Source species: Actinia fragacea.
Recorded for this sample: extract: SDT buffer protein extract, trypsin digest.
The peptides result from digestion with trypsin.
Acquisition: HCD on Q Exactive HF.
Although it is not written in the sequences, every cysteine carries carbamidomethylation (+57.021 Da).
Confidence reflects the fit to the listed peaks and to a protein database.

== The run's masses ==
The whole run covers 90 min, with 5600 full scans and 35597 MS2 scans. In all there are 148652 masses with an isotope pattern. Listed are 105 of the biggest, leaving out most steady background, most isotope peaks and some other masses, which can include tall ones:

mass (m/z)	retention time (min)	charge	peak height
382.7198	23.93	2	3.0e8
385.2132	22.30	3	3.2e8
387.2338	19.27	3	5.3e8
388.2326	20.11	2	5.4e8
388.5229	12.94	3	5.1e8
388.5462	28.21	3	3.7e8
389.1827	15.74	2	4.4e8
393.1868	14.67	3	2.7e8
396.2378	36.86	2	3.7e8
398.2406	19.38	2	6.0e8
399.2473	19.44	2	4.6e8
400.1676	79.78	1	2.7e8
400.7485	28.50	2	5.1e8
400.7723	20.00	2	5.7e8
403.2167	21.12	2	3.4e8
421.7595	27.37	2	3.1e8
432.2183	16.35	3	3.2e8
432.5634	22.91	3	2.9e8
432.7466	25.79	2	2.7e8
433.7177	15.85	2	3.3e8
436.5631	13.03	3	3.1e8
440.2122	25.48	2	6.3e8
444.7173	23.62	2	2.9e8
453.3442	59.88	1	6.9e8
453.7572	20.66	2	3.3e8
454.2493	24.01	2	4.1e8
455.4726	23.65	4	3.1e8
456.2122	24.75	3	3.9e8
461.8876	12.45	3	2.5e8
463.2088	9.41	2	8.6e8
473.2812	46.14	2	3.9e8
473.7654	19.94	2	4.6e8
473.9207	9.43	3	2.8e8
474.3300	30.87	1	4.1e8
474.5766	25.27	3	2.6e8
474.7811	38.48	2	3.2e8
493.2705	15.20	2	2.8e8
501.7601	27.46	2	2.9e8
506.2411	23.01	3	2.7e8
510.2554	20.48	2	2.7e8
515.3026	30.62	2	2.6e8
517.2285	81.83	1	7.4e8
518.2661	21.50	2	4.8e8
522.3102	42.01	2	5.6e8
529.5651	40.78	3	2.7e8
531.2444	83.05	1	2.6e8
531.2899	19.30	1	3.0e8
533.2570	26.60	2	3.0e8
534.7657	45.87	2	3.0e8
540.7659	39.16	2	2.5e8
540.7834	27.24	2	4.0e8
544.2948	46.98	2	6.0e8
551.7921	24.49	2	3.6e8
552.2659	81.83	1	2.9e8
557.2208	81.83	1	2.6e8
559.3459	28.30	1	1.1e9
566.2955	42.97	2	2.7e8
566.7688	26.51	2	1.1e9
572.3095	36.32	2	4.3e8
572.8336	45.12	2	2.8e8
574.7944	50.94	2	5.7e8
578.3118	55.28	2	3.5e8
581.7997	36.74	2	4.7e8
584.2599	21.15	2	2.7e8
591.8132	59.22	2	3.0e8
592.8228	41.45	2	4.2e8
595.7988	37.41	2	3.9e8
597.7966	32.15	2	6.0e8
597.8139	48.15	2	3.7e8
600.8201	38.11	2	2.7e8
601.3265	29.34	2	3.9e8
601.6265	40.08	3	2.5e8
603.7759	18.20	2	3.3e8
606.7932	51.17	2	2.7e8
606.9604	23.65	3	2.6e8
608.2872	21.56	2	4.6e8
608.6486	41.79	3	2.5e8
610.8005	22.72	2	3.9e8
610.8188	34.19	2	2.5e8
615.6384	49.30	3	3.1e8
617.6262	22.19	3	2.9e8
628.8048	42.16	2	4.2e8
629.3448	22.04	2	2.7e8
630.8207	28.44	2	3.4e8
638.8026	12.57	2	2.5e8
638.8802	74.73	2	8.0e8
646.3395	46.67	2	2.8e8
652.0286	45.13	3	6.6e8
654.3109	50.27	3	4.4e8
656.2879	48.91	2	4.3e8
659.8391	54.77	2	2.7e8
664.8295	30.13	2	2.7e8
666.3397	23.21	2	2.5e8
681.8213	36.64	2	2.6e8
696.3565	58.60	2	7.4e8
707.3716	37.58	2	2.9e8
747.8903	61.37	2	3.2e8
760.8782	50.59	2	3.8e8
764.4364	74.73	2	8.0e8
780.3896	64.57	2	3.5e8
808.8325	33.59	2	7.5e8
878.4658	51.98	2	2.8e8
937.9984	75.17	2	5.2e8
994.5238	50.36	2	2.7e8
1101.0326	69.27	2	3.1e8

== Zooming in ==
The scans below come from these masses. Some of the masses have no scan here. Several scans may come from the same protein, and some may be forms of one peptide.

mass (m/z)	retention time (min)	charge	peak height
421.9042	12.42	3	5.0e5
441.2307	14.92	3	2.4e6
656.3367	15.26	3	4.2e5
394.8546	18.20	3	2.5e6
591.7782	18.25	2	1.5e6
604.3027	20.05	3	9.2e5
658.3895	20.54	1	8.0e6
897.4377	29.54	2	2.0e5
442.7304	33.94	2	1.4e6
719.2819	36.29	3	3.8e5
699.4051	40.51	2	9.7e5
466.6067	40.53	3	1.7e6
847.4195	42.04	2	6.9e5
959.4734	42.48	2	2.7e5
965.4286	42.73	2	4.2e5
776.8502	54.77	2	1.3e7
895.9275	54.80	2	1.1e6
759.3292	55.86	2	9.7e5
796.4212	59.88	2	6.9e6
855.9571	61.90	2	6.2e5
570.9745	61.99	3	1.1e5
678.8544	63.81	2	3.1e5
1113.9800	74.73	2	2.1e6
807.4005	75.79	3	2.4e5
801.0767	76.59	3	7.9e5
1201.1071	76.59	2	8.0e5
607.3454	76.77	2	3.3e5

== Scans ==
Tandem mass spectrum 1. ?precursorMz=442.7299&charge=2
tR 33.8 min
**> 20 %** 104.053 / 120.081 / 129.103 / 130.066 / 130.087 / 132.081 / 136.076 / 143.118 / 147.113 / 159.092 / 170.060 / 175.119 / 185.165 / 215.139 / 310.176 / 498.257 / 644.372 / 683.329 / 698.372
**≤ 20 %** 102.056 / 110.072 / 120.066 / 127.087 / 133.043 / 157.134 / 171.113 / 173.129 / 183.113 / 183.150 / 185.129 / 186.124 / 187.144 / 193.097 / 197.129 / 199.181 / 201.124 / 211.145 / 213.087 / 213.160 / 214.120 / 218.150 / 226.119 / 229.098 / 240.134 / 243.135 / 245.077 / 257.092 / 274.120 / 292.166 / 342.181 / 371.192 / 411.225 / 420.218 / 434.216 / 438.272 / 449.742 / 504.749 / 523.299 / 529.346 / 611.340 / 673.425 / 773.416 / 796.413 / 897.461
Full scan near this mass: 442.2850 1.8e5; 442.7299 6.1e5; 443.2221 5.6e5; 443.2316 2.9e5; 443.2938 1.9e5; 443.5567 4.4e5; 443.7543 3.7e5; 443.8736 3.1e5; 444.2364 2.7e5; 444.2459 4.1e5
Matches: {"WSISTYK": "99%"}
Source protein: Arfaptin-2-like isoform X1 (LOC116286661, A0A6P8H8K2, Actinia tenebrosa)
Fragment matches: 129.103: y1-H2O, 130.087: y1-NH3, 136.076: immonium Y, 147.113: y1, 159.092: immonium W, 274.120: b2, 292.166: y2-H2O, 310.176: y2, 411.225: y3, 434.216: parent-NH3^2, 498.257: y4, 611.340: y5, 698.372: y6

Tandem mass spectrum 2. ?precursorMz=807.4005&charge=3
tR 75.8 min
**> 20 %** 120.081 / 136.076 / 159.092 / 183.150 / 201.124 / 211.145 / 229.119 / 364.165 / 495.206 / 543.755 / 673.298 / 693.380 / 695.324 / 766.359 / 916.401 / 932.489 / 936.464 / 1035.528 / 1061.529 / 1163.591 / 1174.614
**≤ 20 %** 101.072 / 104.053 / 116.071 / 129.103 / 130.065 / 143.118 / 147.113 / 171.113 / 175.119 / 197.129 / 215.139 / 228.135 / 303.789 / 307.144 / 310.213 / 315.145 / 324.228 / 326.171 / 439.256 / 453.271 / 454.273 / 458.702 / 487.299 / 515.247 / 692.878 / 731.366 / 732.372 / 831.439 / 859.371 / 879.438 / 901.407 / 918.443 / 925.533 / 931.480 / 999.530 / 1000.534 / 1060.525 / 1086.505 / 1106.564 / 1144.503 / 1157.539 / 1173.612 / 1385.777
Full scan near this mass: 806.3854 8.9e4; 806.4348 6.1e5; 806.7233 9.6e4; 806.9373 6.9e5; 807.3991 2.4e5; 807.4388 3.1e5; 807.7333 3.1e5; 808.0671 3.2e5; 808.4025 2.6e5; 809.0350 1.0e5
Matches: {"VEPGSTCAVWGLGAVGLATVMGCK": "99%"}
Source protein: S-(hydroxymethyl)glutathione dehydrogenase (LOC116288230, A0A6P8HDZ0, Actinia tenebrosa)
Fragment matches: 104.053: immonium M, 129.103: y1-H2O, 143.118: AV-CO internal, 147.113: y1, 159.092: immonium W, 171.113: AV internal, 201.124: a2, 228.135: GLG internal, 229.119: b2, 307.144: y2, 326.171: b3, 364.165: y3, 495.206: y4, 695.324: y6, 766.359: y7, 879.438: y8, 901.407: b9, 936.464: y9, 1035.528: y10, 1106.564: y11, 1144.503: b11, 1163.591: y12
Probable co-eluting peptide: DIPILETVEDIQAR, charge 2, m/z 806.44; its peaks: 175.119: y1, 439.256: b4, 487.299: y4, 731.366: y6, 931.480: y8, 1060.525: y9, 1173.612: y10

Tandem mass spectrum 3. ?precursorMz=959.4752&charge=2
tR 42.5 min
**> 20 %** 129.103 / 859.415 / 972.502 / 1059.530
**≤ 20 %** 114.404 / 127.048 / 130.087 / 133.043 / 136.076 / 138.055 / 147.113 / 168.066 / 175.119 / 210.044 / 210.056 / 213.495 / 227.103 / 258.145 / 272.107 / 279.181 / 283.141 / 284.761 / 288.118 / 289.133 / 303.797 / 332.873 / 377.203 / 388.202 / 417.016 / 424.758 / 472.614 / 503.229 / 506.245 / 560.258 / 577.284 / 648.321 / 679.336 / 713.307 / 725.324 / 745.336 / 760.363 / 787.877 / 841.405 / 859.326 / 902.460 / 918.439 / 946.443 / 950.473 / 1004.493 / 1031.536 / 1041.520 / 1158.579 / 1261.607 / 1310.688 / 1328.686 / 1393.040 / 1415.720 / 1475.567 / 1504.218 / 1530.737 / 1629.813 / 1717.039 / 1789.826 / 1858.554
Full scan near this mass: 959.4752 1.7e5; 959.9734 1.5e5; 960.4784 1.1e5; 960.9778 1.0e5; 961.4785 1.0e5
Matches: {"KCVDSGLWIPNAAETEK": "99%"}
Source protein: Hsp90 chaperone protein kinase-targeting subunit (LOC116294142, A0A6P8HY62, Actinia tenebrosa)
Fragment matches: 129.103: y1-H2O, 130.087: y1-NH3, 133.043: immonium C(cam), 147.113: y1, 258.145: y2-H2O, 272.107: b2-NH3, 283.141: PNA internal, 289.133: b2, 377.203: y3, 388.202: b3, 503.229: b4, 506.245: y4, 560.258: y5-NH3, 577.284: y5, 648.321: y6, 745.336: y7-NH3, 760.363: b7, 841.405: y8-H2O, 859.415: y8, 946.443: b8, 950.473: parent-H2O^2, 972.502: y9, 1031.536: a9, 1041.520: b9-H2O, 1059.530: b9, 1158.579: y10, 1328.686: y12, 1415.720: y13, 1530.737: y14, 1629.813: y15

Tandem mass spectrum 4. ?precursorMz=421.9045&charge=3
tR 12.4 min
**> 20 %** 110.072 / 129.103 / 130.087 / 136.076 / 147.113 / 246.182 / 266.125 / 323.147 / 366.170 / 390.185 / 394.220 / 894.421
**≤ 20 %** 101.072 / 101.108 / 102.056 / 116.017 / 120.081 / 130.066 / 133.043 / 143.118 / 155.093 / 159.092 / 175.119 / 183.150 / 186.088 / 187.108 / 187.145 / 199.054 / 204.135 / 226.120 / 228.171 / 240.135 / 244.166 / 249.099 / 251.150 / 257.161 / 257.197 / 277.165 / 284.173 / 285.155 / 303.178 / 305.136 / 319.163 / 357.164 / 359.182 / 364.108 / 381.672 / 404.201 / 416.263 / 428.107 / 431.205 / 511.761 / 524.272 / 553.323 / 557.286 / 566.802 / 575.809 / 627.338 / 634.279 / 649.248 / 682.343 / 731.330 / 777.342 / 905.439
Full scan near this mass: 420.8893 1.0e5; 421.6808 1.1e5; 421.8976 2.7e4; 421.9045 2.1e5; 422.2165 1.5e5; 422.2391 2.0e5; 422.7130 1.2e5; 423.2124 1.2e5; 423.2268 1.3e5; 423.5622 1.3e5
Matches: {"IKKPDGTYDVK": "99%"}
Source protein: MAM and LDL-receptor class A domain-containing protein 2-like (LOC116297172, A0A6P8I808, Actinia tenebrosa)
Fragment matches: 101.108: immonium K, 129.103: y1-H2O, 130.087: y1-NH3, 136.076: immonium Y, 147.113: y1, 228.171: y2-H2O, 246.182: y2, 390.185: y7-H2O^2, 511.761: y9^2, 524.272: y4, 566.802: y10-H2O^2, 575.809: y10^2, 649.248: PDGTYD internal, 682.343: y6, 894.421: y8

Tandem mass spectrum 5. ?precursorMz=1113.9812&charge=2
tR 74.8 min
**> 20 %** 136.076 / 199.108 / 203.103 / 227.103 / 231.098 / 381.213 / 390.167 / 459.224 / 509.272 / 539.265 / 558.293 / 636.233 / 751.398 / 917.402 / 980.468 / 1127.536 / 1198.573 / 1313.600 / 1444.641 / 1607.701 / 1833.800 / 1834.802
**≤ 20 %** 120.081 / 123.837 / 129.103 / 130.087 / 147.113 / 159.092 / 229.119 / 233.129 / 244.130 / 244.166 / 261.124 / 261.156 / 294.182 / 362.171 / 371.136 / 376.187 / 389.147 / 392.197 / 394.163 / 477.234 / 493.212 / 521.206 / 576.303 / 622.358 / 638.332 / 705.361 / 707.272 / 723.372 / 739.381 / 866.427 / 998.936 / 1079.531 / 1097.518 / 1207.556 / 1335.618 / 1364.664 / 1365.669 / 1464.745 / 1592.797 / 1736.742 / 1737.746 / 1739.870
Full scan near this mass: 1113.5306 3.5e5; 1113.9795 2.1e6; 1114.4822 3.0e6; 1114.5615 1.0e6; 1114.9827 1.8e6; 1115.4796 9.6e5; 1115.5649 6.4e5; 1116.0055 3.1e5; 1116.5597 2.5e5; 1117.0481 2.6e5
Matches: {"TEFP[+15.9949]EYMDAFNDELQSFK": "90%", "TEFPEYM[+15.9949]DAFNDELQSFK": "10%"}
Source protein: Hsp90 chaperone protein kinase-targeting subunit (LOC116294142, A0A6P8HY62, Actinia tenebrosa)
Fragment matches for the first candidate: 120.081: immonium F, 129.103: y1-H2O, 130.087: y1-NH3, 136.076: immonium Y, 147.113: y1, 203.103: a2, 231.098: b2, 233.129: FP[+15.9949]-CO internal, 261.124: FP[+15.9949] internal, 294.182: y2, 381.213: y3, 390.167: EFP[+15.9949] internal, 509.272: y4, 622.358: y5, 751.398: y6, 866.427: y7, 980.468: y8, 998.936: y16^2, 1127.536: y9, 1198.573: y10, 1313.600: y11, 1444.641: y12, 1607.701: y13, 1736.742: y14, 1737.746: y14+i

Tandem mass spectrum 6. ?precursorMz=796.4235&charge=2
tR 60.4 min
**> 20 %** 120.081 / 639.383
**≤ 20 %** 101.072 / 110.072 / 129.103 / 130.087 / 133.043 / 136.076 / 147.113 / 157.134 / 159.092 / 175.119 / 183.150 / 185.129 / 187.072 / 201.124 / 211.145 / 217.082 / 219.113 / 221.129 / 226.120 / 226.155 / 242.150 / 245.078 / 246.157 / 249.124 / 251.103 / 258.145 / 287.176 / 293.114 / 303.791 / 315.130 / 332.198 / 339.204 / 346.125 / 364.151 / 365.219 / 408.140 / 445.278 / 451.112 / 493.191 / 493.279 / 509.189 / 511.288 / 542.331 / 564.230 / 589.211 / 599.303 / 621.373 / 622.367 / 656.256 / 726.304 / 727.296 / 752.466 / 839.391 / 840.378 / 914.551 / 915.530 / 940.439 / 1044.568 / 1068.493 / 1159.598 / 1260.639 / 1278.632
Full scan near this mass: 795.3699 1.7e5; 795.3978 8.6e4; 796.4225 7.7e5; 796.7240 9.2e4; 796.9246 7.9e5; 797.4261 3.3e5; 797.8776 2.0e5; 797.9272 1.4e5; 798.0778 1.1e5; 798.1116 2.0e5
Matches: {"IAFTDEYIPPGLQK": "99%"}
Source protein: Uncharacterized protein LOC116307564 (LOC116307564, A0A6P8J792, Actinia tenebrosa)
Fragment matches: 101.072: immonium Q, 120.081: immonium F, 129.103: y1-H2O, 130.087: y1-NH3, 136.076: immonium Y, 147.113: y1, 157.134: a2, 183.150: IP-CO internal, 185.129: b2, 211.145: IP internal, 217.082: TD internal, 219.113: AF internal, 221.129: FT-CO internal, 242.150: LQ internal, 245.078: DE internal, 249.124: FT internal, 258.145: y2-NH3, 293.114: EY internal, 332.198: b3, 346.125: TDE internal, 364.151: FTD internal, 365.219: IPPG internal, 408.140: DEY internal, 445.278: y4, 493.191: FTDE internal, 493.279: PPGLQ internal, 509.189: TDEY internal, 542.331: y5, 639.383: y6, 752.466: y7, 840.378: b7, 915.530: y8, 1044.568: y9, 1159.598: y10, 1260.639: y11

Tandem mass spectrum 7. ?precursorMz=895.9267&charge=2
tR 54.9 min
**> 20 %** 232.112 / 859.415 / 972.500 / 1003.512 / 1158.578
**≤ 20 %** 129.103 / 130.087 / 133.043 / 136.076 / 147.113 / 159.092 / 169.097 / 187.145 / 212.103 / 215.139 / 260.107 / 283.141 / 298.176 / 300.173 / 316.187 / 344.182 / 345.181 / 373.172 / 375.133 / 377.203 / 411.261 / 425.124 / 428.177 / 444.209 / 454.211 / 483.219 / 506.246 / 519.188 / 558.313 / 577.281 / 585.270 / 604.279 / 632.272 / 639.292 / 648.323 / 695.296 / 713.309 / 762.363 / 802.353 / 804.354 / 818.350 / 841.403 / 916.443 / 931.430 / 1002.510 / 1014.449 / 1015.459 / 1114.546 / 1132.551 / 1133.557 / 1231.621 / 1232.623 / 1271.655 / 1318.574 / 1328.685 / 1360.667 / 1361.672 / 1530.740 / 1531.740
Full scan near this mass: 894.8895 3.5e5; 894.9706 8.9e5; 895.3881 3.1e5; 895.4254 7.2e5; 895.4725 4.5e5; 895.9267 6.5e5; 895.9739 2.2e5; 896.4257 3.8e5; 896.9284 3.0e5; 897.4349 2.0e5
Matches: {"CVDSGLWIPNAAETEK isolated at M+1": "99%"}
Source protein: Hsp90 chaperone protein kinase-targeting subunit (LOC116294142, A0A6P8HY62, Actinia tenebrosa)
Fragment matches: 129.103: y1-H2O, 130.087: y1-NH3, 133.043: a1, 147.113: y1, 159.092: immonium W, 212.103: PN internal, 232.112: a2, 260.107: b2, 283.141: PNA internal, 300.173: LW internal, 373.172: DSGL internal, 375.133: b3, 377.203: y3, 483.219: PNAAE internal, 506.246: y4, 519.188: b5, 577.281: y5, 604.279: a6, 632.272: b6, 648.323: y6, 762.363: y7, 818.350: b7, 841.403: y8-H2O, 859.415: y8, 931.430: b8, 972.500: y9, 1158.578: y10, 1271.655: y11, 1328.685: y12, 1530.740: y14, 1531.740: y14+i

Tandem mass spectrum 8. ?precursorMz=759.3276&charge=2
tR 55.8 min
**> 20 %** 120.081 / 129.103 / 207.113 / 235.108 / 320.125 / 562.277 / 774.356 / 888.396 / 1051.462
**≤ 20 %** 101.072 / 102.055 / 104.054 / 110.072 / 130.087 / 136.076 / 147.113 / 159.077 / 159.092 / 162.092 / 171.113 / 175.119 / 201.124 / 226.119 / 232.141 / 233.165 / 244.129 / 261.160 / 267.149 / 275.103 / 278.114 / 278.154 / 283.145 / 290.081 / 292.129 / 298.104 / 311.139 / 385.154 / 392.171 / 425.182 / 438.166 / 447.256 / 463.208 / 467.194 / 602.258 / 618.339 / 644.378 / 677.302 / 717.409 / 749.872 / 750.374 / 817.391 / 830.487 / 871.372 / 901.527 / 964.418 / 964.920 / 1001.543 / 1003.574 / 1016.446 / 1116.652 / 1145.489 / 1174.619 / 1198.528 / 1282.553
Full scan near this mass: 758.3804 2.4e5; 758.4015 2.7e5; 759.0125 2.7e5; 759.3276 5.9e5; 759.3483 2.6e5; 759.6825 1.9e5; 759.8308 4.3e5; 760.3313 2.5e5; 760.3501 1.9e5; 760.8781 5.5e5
Matches: {"DGFFYNPDVAGCR": "99%"}
Source protein: MAM and LDL-receptor class A domain-containing protein 2-like (LOC116297172, A0A6P8I808, Actinia tenebrosa)
Fragment matches: 120.081: immonium F, 136.076: immonium Y, 171.113: VA internal, 175.119: y1, 278.114: YN internal, 283.145: FY-CO internal, 292.129: a3, 311.139: FY internal, 320.125: b3, 392.171: y3, 425.182: FYN internal, 463.208: y4, 467.194: b4, 562.277: y5, 677.302: y6, 774.356: y7, 871.372: y8-NH3, 888.396: y8, 1051.462: y9, 1198.528: y10
Probable co-eluting peptide: QGEADDALVQIAMR, charge 2, m/z 758.88; its peaks: 618.339: y5, 717.409: y6, 830.487: y7, 901.527: y8

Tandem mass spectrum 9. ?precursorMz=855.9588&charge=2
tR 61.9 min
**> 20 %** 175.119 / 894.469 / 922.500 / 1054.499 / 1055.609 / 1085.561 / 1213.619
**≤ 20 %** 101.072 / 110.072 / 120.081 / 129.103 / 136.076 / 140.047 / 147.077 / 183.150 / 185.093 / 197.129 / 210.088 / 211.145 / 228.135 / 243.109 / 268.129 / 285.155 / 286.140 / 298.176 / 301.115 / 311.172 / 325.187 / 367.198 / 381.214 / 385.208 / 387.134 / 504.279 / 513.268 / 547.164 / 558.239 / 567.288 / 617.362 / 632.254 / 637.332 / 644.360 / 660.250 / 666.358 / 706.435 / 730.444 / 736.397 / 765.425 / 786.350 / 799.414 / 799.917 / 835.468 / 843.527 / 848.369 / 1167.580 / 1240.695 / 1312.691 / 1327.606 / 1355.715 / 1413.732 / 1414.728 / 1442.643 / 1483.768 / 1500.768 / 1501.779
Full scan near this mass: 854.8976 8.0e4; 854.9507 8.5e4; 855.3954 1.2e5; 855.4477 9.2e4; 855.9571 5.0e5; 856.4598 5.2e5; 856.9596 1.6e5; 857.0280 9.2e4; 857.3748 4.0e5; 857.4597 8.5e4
Matches: {"IPSTVQYSVVFESVR": "99%"}
Source protein: MAM and LDL-receptor class A domain-containing protein 2-like (LOC116297172, A0A6P8I808, Actinia tenebrosa)
Fragment matches: 101.072: immonium Q, 120.081: immonium F, 136.076: immonium Y, 175.119: y1, 183.150: a2, 211.145: b2, 268.129: PST-H2O internal, 286.140: PST internal, 298.176: b3, 381.214: b4-H2O, 385.208: PSTV internal, 513.268: PSTVQ internal, 637.332: y5, 736.397: y6, 799.414: y14^2, 799.917: y14^2+i, 835.468: y7, 922.500: y8, 1085.561: y9, 1213.619: y10, 1312.691: y11, 1413.732: y12, 1414.728: y12+i, 1500.768: y13, 1501.779: y13+i

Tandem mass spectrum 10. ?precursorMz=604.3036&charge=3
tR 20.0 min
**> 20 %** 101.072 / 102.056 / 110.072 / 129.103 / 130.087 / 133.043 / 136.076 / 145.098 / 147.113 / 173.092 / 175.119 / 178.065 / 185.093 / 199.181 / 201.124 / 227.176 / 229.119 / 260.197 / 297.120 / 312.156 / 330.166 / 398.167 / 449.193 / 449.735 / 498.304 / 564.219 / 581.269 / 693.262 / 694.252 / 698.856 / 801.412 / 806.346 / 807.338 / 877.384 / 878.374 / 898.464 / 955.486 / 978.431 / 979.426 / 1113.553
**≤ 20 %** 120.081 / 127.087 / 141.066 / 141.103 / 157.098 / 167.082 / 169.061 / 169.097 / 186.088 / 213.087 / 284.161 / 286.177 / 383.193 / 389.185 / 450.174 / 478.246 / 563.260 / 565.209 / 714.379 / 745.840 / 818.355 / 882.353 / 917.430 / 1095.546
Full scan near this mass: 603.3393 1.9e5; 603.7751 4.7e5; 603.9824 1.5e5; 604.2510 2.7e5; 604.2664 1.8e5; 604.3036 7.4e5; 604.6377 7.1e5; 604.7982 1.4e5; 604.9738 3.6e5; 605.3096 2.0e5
Matches: {"QGQTPSVGTGPSTDHTLK": "99%"}
Source protein: MAM and LDL-receptor class A domain-containing protein 2-like (LOC116297172, A0A6P8I808, Actinia tenebrosa)
Fragment matches: 101.072: a1, 110.072: immonium H, 129.103: y1-H2O, 130.087: y1-NH3, 147.113: y1, 169.061: b2-NH3, 186.088: b2, 260.197: y2, 284.161: PSV internal, 297.120: b3-NH3, 398.167: b4-NH3, 449.735: y8^2, 478.246: y9^2, 498.304: y4, 581.269: b6-H2O, 698.856: y14^2, 714.379: y6, 801.412: y7, 898.464: y8, 955.486: y9, 1095.546: y11-H2O, 1113.553: y11
Probable co-eluting peptide: VETALEDCNR, charge 2, m/z 603.77; its peaks: 175.119: y1, 229.119: b2, 330.166: b3, 449.193: y3, 564.219: y4, 693.262: y5, 806.346: y6, 877.384: y7, 978.431: y8

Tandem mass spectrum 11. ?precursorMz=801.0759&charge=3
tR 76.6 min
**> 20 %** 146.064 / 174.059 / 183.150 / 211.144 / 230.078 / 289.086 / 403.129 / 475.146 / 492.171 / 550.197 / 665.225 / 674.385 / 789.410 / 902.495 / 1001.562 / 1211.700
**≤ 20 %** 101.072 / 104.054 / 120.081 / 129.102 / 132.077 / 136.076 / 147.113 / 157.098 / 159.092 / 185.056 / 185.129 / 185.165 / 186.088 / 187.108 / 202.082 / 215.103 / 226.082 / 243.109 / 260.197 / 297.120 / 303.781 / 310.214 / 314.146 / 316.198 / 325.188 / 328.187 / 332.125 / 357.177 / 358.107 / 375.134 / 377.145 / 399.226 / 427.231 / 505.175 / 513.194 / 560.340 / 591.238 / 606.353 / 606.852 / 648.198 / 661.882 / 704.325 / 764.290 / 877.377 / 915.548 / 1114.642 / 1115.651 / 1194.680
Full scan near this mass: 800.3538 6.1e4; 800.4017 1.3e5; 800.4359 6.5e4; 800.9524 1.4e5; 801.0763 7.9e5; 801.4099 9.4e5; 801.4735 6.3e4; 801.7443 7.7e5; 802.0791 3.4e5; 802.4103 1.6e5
Matches: {"[+42.0106]-MDNFDVIANQPIVIDNGSGVIK": "99%"}
Source protein: Alpha-centractin (LOC116301964, A0A6P8IJV0, Actinia tenebrosa)
Fragment matches: 101.072: immonium Q, 104.054: immonium M, 120.081: immonium F, 129.102: y1-H2O, 146.064: a1, 147.113: y1, 157.098: GV internal, 174.059: b1, 183.150: PI-CO internal, 185.129: IA internal, 186.088: AN internal, 187.108: DV-CO internal, 202.082: GSG internal, 211.144: PI internal, 215.103: DV internal, 230.078: DN internal, 243.109: NQ internal, 260.197: y2, 289.086: b2, 310.214: PIV internal, 314.146: ANQ internal, 328.187: DVI internal, 375.134: a3, 377.145: DNF internal, 399.226: DVIA internal, 403.129: b3, 427.231: IANQ internal, 492.171: DNFD internal, 550.197: b4, 560.340: y6, 606.353: y12^2, 606.852: y12^2+i, 648.198: b5-NH3, 665.225: b5, 674.385: y7, 764.290: b6, 789.410: y8, 877.377: b7, 902.495: y9, 1001.562: y10, 1114.642: y11, 1115.651: y11+i, 1194.680: y12-NH3, 1211.700: y12

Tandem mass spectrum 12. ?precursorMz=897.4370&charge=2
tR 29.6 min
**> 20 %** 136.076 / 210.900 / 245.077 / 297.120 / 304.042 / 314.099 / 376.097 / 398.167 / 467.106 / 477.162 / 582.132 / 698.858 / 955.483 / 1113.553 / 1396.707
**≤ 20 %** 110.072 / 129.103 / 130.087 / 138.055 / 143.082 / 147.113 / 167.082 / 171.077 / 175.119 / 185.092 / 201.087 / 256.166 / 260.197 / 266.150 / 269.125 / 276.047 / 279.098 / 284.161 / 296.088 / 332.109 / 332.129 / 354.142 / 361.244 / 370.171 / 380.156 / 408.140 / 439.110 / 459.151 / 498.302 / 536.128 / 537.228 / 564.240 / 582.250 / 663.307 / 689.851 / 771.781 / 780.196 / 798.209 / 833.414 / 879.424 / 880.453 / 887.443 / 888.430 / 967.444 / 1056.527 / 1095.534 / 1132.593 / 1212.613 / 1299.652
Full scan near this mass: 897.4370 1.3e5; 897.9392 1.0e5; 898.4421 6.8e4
Compared with scan 10, the neutral mass is about 17.03 Da lighter. Shared peaks include scan 10's y1, y2, y4, y9, y11 and y14^2.
Matches: {"[-17.0265]-QGQTPSVGTGPSTDHTLK": "99%"}
Source protein: MAM and LDL-receptor class A domain-containing protein 2-like (LOC116297172, A0A6P8I808, Actinia tenebrosa)
Fragment matches: 110.072: immonium H, 129.103: y1-H2O, 130.087: y1-NH3, 147.113: y1, 167.082: PS-H2O internal, 185.092: PS internal, 260.197: y2, 266.150: PSV-H2O internal, 269.125: a3, 284.161: PSV internal, 297.120: b3, 354.142: TDH internal, 361.244: y3, 370.171: a4, 380.156: b4-H2O, 398.167: b4, 498.302: y4, 564.240: b6-H2O, 582.250: b6, 663.307: b7-H2O, 689.851: y14-H2O^2, 698.858: y14^2, 833.414: y17-NH3^2, 880.453: y8-H2O, 888.430: parent-H2O^2, 955.483: y9, 1056.527: y10, 1095.534: y11-H2O, 1113.553: y11, 1212.613: y12, 1299.652: y13, 1396.707: y14

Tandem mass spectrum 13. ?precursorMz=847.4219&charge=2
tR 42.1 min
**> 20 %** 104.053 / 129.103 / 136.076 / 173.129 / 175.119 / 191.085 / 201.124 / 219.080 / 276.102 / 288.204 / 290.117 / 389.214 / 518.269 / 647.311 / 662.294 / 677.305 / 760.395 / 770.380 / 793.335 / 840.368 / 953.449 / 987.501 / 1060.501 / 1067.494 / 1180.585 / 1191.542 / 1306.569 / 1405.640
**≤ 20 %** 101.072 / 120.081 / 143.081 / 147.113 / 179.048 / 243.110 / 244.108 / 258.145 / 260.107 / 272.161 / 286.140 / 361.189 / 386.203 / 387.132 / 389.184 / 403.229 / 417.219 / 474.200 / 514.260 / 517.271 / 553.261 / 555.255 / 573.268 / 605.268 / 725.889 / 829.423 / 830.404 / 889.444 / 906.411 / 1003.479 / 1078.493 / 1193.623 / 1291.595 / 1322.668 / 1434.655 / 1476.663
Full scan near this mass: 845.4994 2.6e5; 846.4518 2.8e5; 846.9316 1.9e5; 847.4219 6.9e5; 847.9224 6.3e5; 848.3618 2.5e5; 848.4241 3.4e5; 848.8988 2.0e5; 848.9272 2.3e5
Matches: {"LQSGEVTAIMGPSGCGK isolated at M+2": "70%"}
Source protein: ABC transporter G family member 28-like (LOC116307862, A0A6P8J271, Actinia tenebrosa), if the peptide is right
Fragment matches: 101.072: immonium Q, 104.053: immonium M, 129.103: y1-H2O, 147.113: y1, 386.203: b4, 605.268: y6, 662.294: y7, 793.335: y8, 906.411: y9, 1060.501: y11-H2O, 1078.493: y11

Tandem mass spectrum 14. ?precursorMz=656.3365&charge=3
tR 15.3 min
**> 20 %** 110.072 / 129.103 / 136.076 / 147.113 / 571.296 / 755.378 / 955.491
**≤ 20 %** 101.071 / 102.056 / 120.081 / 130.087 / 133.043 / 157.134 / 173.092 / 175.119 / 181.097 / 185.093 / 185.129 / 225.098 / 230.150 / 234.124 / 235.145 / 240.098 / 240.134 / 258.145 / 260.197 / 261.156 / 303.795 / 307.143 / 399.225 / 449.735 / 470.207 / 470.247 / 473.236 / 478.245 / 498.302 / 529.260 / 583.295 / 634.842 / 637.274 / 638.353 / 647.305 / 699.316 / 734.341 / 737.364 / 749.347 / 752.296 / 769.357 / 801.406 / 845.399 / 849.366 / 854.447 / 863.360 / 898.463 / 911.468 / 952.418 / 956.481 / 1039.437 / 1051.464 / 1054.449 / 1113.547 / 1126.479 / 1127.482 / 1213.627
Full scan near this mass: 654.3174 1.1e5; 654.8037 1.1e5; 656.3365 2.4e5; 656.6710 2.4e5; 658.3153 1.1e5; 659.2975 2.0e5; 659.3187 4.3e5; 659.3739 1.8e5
Relative to scan 10, the neutral mass is about 156.10 Da heavier. Recurring here: that scan's y2, y4, y7, y8, y8^2, y9, y9^2 and y11.
Matches: {"RQGQTPSVGTGPSTDHTLK": "99%"}
Source protein: MAM and LDL-receptor class A domain-containing protein 2-like (LOC116297172, A0A6P8I808, Actinia tenebrosa)
Fragment matches: 101.071: immonium Q, 110.072: immonium H, 129.103: y1-H2O, 130.087: y1-NH3, 147.113: y1, 240.134: VGT-H2O internal, 258.145: VGT internal, 260.197: y2, 449.735: y8^2, 470.247: b4, 478.245: y9^2, 498.302: y4, 571.296: b5, 737.364: b7-H2O, 755.378: b7, 801.406: y7, 845.399: b17-H2O^2, 854.447: b8, 898.463: y8, 911.468: b9, 955.491: y9, 1113.547: y11

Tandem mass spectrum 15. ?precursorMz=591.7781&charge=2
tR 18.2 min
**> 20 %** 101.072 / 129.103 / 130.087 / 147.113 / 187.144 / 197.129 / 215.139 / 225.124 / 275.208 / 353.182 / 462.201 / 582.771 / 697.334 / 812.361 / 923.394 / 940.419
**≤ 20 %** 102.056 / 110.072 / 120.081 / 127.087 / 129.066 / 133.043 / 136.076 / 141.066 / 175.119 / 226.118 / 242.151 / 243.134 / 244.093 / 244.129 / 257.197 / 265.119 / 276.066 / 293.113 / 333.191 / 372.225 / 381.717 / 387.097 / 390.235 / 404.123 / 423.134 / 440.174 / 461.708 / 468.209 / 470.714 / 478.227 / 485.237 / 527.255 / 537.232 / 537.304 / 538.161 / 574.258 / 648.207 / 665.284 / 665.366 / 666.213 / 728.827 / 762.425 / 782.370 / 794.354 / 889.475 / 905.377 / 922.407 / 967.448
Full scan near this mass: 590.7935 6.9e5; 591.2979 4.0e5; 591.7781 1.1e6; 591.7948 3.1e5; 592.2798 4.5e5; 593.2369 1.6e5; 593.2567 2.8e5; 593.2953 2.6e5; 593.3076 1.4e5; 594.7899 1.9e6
Matches: {"ELQDCFDKK": "99%"}
Source protein: Hsp90 chaperone protein kinase-targeting subunit (LOC116294142, A0A6P8HY62, Actinia tenebrosa)
Fragment matches: 101.072: immonium Q, 102.056: a1, 120.081: immonium F, 129.103: y1-H2O, 130.087: y1-NH3, 133.043: immonium C(cam), 147.113: y1, 215.139: a2, 225.124: b2-H2O, 242.151: LQ internal, 243.134: b2, 244.093: QD internal, 244.129: DK internal, 257.197: y2-H2O, 275.208: y2, 276.066: DC internal, 353.182: b3-H2O, 372.225: y3-H2O, 390.235: y3, 404.123: QDC internal, 423.134: DCF internal, 461.708: y7-H2O^2, 462.201: y7-NH3^2, 468.209: b4-H2O, 470.714: y7^2, 527.255: y8^2, 537.304: y4, 538.161: DCFD internal, 582.771: parent-H2O^2, 697.334: y5, 794.354: y6-H2O, 812.361: y6, 922.407: y7-H2O, 923.394: y7-NH3, 940.419: y7

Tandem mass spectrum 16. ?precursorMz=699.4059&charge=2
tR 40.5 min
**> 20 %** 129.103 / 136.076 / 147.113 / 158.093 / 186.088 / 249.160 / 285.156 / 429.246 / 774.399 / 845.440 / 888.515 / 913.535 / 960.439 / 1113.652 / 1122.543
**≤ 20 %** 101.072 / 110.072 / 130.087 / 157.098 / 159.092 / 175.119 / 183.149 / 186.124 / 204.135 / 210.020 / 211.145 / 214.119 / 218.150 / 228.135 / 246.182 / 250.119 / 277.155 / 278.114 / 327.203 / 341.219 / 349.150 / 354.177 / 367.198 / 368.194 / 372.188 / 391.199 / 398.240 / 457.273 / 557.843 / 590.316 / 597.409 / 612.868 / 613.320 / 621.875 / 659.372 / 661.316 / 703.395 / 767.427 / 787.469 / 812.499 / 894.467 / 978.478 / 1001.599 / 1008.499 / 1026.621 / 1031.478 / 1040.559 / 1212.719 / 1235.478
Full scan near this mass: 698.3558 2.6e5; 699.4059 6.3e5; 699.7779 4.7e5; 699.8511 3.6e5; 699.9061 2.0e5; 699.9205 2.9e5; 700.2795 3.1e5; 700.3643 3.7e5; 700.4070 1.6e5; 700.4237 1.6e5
Matches: {"NAVSLPLLKDEAK": "99%"}
Source protein: Purple acid phosphatase (LOC116307841, A0A6P8J307, Actinia tenebrosa)
Fragment matches: 129.103: y1-H2O, 130.087: y1-NH3, 147.113: y1, 158.093: a2, 186.088: b2, 218.150: y2, 285.156: b3, 354.177: b4-H2O, 372.188: b4, 457.273: y8^2, 590.316: y5, 703.395: y6, 913.535: y8, 1026.621: y9, 1113.652: y10, 1212.719: y11
Probable co-eluting peptide: LYNYALNDADVK, charge 2, m/z 699.85; its peaks: 246.182: y2, 277.155: b2, 391.199: b3, 661.316: y6, 774.399: y7, 845.440: y8, 1008.499: y9, 1122.543: y10

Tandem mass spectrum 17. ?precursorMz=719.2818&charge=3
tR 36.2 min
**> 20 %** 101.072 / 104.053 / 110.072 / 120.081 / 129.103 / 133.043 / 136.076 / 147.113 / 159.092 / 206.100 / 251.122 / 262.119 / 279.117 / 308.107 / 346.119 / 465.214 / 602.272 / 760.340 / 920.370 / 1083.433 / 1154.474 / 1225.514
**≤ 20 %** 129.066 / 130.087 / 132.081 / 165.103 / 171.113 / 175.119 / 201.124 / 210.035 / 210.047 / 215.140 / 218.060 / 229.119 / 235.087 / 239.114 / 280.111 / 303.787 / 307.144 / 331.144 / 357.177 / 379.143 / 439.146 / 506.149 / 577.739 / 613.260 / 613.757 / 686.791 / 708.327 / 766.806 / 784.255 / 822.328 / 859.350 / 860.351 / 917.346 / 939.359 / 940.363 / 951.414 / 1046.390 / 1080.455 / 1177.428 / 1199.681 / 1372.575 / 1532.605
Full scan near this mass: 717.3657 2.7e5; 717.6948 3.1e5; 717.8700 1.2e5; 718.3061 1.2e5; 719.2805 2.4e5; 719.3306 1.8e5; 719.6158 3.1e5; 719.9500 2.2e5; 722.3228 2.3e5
Matches: {"MFCGQCFAAYCGTHGTCK": "99%"}
Source protein: MAM and LDL-receptor class A domain-containing protein 2-like (LOC116297172, A0A6P8I808, Actinia tenebrosa)
Fragment matches: 101.072: immonium Q, 104.053: immonium M, 110.072: immonium H, 120.081: immonium F, 129.103: y1-H2O, 130.087: y1-NH3, 133.043: immonium C(cam), 136.076: immonium Y, 147.113: y1, 218.060: CG internal, 239.114: TH internal, 251.122: a2, 279.117: b2, 280.111: FC-CO internal, 307.144: y2, 308.107: FC internal, 346.119: CGQ internal, 379.143: CFA internal, 439.146: b3, 465.214: y4, 506.149: CGQC internal, 577.739: y10^2, 602.272: y5, 613.260: y11^2, 613.757: y11^2+i, 686.791: y12^2, 760.340: y7, 766.806: y13^2, 784.255: b6, 822.328: y14-NH3^2, 859.350: y15^2, 920.370: y8, 939.359: y16^2, 1083.433: y9, 1154.474: y10, 1225.514: y11, 1372.575: y12, 1532.605: y13

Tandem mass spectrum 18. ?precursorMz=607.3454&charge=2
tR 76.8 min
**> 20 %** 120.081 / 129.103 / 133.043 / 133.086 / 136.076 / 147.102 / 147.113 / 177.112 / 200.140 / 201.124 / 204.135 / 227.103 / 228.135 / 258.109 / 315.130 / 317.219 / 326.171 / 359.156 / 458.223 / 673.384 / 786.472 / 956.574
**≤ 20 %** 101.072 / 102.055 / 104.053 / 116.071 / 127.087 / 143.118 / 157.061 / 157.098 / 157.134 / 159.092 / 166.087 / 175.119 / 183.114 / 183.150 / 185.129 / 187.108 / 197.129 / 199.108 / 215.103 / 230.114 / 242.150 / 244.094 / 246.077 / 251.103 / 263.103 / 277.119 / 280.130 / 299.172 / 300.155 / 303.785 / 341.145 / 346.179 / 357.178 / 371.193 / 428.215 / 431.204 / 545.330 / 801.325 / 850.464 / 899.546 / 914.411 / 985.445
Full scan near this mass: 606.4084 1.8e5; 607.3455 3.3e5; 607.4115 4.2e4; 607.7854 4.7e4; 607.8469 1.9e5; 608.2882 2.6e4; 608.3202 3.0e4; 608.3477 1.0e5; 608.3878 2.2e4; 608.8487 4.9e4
Matches: {"[+43.0058]-DVGLLQEVLGK": "80%"}
Source protein: Hsp90 chaperone protein kinase-targeting subunit (LOC116294142, A0A6P8HY62, Actinia tenebrosa), if the peptide is right
Fragment matches: 101.072: immonium Q, 102.055: immonium E, 129.103: y1-H2O, 147.113: y1, 187.108: y2-NH3, 204.135: y2, 230.114: a2, 258.109: b2, 315.130: b3, 317.219: y3, 357.178: QEV internal, 371.193: LQE internal, 428.215: b4, 545.330: y5, 673.384: y6, 786.472: y7, 956.574: y9

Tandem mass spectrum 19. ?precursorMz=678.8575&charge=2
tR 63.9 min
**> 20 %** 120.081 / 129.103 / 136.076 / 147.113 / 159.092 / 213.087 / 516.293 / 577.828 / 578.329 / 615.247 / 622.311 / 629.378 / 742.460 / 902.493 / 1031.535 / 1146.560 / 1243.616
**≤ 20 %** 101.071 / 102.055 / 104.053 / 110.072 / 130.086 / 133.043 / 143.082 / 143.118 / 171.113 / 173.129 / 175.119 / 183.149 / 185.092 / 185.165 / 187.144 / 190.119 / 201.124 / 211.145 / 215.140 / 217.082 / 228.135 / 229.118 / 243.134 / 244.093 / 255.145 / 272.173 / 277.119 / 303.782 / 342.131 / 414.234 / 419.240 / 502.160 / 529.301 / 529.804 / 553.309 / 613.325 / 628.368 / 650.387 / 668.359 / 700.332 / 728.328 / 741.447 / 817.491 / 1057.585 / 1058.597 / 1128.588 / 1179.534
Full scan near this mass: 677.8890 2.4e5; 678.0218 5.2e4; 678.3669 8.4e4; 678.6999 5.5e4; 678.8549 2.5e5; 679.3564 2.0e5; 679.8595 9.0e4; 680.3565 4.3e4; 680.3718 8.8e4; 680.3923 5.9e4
Matches: {"IPDECLLPFPR": "99%"}
Source protein: Uncharacterized protein LOC116294401 (LOC116294401, A0A6P8HQP0, Actinia tenebrosa)
Fragment matches: 102.055: immonium E, 120.081: immonium F, 133.043: immonium C(cam), 175.119: y1, 183.149: a2, 185.092: PD-CO internal, 211.145: b2, 213.087: PD internal, 255.145: y2-NH3, 272.173: y2, 342.131: PDE internal, 419.240: y3, 502.160: PDEC internal, 516.293: y4, 615.247: b5, 622.311: y10^2, 629.378: y5, 700.332: a6, 728.328: b6, 742.460: y6, 902.493: y7, 1031.535: y8, 1146.560: y9, 1243.616: y10

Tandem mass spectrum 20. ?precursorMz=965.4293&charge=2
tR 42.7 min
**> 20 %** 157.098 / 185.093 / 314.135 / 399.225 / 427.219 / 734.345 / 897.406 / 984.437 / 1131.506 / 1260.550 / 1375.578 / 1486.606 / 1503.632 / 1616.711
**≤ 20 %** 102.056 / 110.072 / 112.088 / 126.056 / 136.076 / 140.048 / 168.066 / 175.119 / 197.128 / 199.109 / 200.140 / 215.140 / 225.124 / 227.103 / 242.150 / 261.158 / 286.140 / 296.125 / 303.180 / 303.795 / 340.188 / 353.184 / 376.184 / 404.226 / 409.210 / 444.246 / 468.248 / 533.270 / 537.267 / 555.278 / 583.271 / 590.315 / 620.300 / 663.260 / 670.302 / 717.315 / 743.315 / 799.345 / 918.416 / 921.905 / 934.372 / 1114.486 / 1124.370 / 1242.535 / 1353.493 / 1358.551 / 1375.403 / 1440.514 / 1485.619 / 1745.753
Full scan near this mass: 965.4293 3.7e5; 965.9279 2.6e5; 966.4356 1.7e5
Matches: {"SPELQDEFSYNSETQR": "99%"}
Source protein: Arfaptin-2-like isoform X1 (LOC116286661, A0A6P8H8K2, Actinia tenebrosa)
Fragment matches: 102.056: immonium E, 112.088: immonium R-NH3, 136.076: immonium Y, 157.098: a2, 175.119: y1, 185.093: b2, 199.109: PE-CO internal, 227.103: PE internal, 242.150: LQ internal, 286.140: a3, 296.125: b3-H2O, 303.180: y2, 314.135: b3, 340.188: PEL internal, 399.225: a4, 404.226: y3, 409.210: b4-H2O, 427.219: b4, 468.248: PELQ internal, 533.270: y4, 537.267: b5-H2O, 555.278: b5, 583.271: PELQD internal, 620.300: y5, 670.302: b6, 717.315: y6-NH3, 734.345: y6, 743.315: y12-H2O^2, 799.345: b7, 897.406: y7, 921.905: y15^2, 984.437: y8, 1114.486: y9-NH3, 1131.506: y9, 1242.535: y10-H2O, 1260.550: y10, 1358.551: y11-NH3, 1375.578: y11, 1485.619: y12-H2O, 1486.606: y12-NH3, 1503.632: y12, 1616.711: y13, 1745.753: y14

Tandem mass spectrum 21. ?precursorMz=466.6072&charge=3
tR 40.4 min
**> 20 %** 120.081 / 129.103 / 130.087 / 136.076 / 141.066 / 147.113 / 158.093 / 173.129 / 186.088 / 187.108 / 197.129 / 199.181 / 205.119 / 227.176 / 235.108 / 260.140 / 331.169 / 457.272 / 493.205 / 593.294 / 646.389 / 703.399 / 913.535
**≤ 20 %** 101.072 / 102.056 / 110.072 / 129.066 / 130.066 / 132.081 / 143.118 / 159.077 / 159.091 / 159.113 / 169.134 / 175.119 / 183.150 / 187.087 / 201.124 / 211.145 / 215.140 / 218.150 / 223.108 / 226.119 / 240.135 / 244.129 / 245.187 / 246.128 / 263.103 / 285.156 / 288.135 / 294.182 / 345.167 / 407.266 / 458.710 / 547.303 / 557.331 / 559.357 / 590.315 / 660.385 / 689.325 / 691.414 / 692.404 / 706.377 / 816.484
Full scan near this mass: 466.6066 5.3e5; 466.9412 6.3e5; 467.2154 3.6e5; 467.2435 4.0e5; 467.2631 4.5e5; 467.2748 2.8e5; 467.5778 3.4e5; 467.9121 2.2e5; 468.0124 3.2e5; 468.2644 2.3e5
The same neutral mass as scan 16, at another charge and at about the same time. The peaks in common include scan 16's b2, b3, y1, y2, y5, y6, y8 and y8^2.
Matches: {"NAVSLPLLKDEAK": "99%"}
Source protein: Purple acid phosphatase (LOC116307841, A0A6P8J307, Actinia tenebrosa)
Fragment matches: 102.056: immonium E, 129.103: y1-H2O, 130.087: y1-NH3, 147.113: y1, 158.093: a2, 186.088: b2, 201.124: y2-NH3, 218.150: y2, 285.156: b3, 457.272: y8^2, 557.331: y10^2, 590.315: y5, 703.399: y6, 816.484: y7, 913.535: y8

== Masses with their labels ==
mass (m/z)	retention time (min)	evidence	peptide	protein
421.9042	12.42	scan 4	IKKPDGTYDVK	MAM and LDL-receptor class A domain-containing protein 2-like (A0A6P8I808)
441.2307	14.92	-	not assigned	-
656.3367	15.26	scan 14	RQGQTPSVGTGPSTDHTLK	MAM and LDL-receptor class A domain-containing protein 2-like (A0A6P8I808)
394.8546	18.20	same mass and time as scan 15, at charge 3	ELQDCFDKK	Hsp90 chaperone protein kinase-targeting subunit (A0A6P8HY62)
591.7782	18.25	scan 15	ELQDCFDKK	Hsp90 chaperone protein kinase-targeting subunit (A0A6P8HY62)
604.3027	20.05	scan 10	QGQTPSVGTGPSTDHTLK	MAM and LDL-receptor class A domain-containing protein 2-like (A0A6P8I808)
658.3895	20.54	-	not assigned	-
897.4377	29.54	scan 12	[-17.0265]-QGQTPSVGTGPSTDHTLK	MAM and LDL-receptor class A domain-containing protein 2-like (A0A6P8I808)
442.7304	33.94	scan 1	WSISTYK	Arfaptin-2-like isoform X1 (A0A6P8H8K2)
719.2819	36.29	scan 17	MFCGQCFAAYCGTHGTCK	MAM and LDL-receptor class A domain-containing protein 2-like (A0A6P8I808)
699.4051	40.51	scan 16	NAVSLPLLKDEAK	Purple acid phosphatase (A0A6P8J307)
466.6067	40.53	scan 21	NAVSLPLLKDEAK	Purple acid phosphatase (A0A6P8J307)
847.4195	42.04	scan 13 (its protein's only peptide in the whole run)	LQSGEVTAIMGPSGCGK isolated at M+2 (uncertain)	ABC transporter G family member 28-like (A0A6P8J271), if the peptide is right (rests on one peptide)
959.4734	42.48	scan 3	KCVDSGLWIPNAAETEK	Hsp90 chaperone protein kinase-targeting subunit (A0A6P8HY62)
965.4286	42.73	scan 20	SPELQDEFSYNSETQR	Arfaptin-2-like isoform X1 (A0A6P8H8K2)
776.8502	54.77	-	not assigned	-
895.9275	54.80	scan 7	CVDSGLWIPNAAETEK isolated at M+1	Hsp90 chaperone protein kinase-targeting subunit (A0A6P8HY62)
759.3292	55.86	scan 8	DGFFYNPDVAGCR	MAM and LDL-receptor class A domain-containing protein 2-like (A0A6P8I808)
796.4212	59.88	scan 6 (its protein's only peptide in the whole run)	IAFTDEYIPPGLQK	Uncharacterized protein LOC116307564 (A0A6P8J792) (rests on one peptide)
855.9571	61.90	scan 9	IPSTVQYSVVFESVR	MAM and LDL-receptor class A domain-containing protein 2-like (A0A6P8I808)
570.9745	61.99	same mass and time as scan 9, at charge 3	IPSTVQYSVVFESVR	MAM and LDL-receptor class A domain-containing protein 2-like (A0A6P8I808)
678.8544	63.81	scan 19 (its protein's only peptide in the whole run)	IPDECLLPFPR	Uncharacterized protein LOC116294401 (A0A6P8HQP0) (rests on one peptide)
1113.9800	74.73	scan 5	TEFP[+15.9949]EYMDAFNDELQSFK (site uncertain)	Hsp90 chaperone protein kinase-targeting subunit (A0A6P8HY62)
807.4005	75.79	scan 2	VEPGSTCAVWGLGAVGLATVMGCK	S-(hydroxymethyl)glutathione dehydrogenase (A0A6P8HDZ0)
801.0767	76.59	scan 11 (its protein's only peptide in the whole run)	[+42.0106]-MDNFDVIANQPIVIDNGSGVIK	Alpha-centractin (A0A6P8IJV0) (rests on one peptide)
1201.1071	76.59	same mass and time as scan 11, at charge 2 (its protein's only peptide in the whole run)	[+42.0106]-MDNFDVIANQPIVIDNGSGVIK	Alpha-centractin (A0A6P8IJV0) (rests on one peptide)
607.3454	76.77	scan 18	[+43.0058]-DVGLLQEVLGK (uncertain)	Hsp90 chaperone protein kinase-targeting subunit (A0A6P8HY62), if the peptide is right

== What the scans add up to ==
- Scans 1 and 20: 2 peptides of Arfaptin-2-like isoform X1 (LOC116286661, A0A6P8H8K2, Actinia tenebrosa). These scans cover residues 129-135 and 205-220 of its 370 residues.
- Scans 3, 5, 7 and 15: 4 peptides of Hsp90 chaperone protein kinase-targeting subunit (LOC116294142, A0A6P8HY62, Actinia tenebrosa). These scans cover residues 242-259, 303-311 and 334-350 of its 375 residues. Scan 18 may belong here too.
- Scans 4, 8, 9, 10, 12, 14 and 17: 6 peptides of MAM and LDL-receptor class A domain-containing protein 2-like (LOC116297172, A0A6P8I808, Actinia tenebrosa). These scans cover residues 7686-7704, 7758-7768, 8225-8239, 8656-8668 and 9309-9326 of its 9520 residues.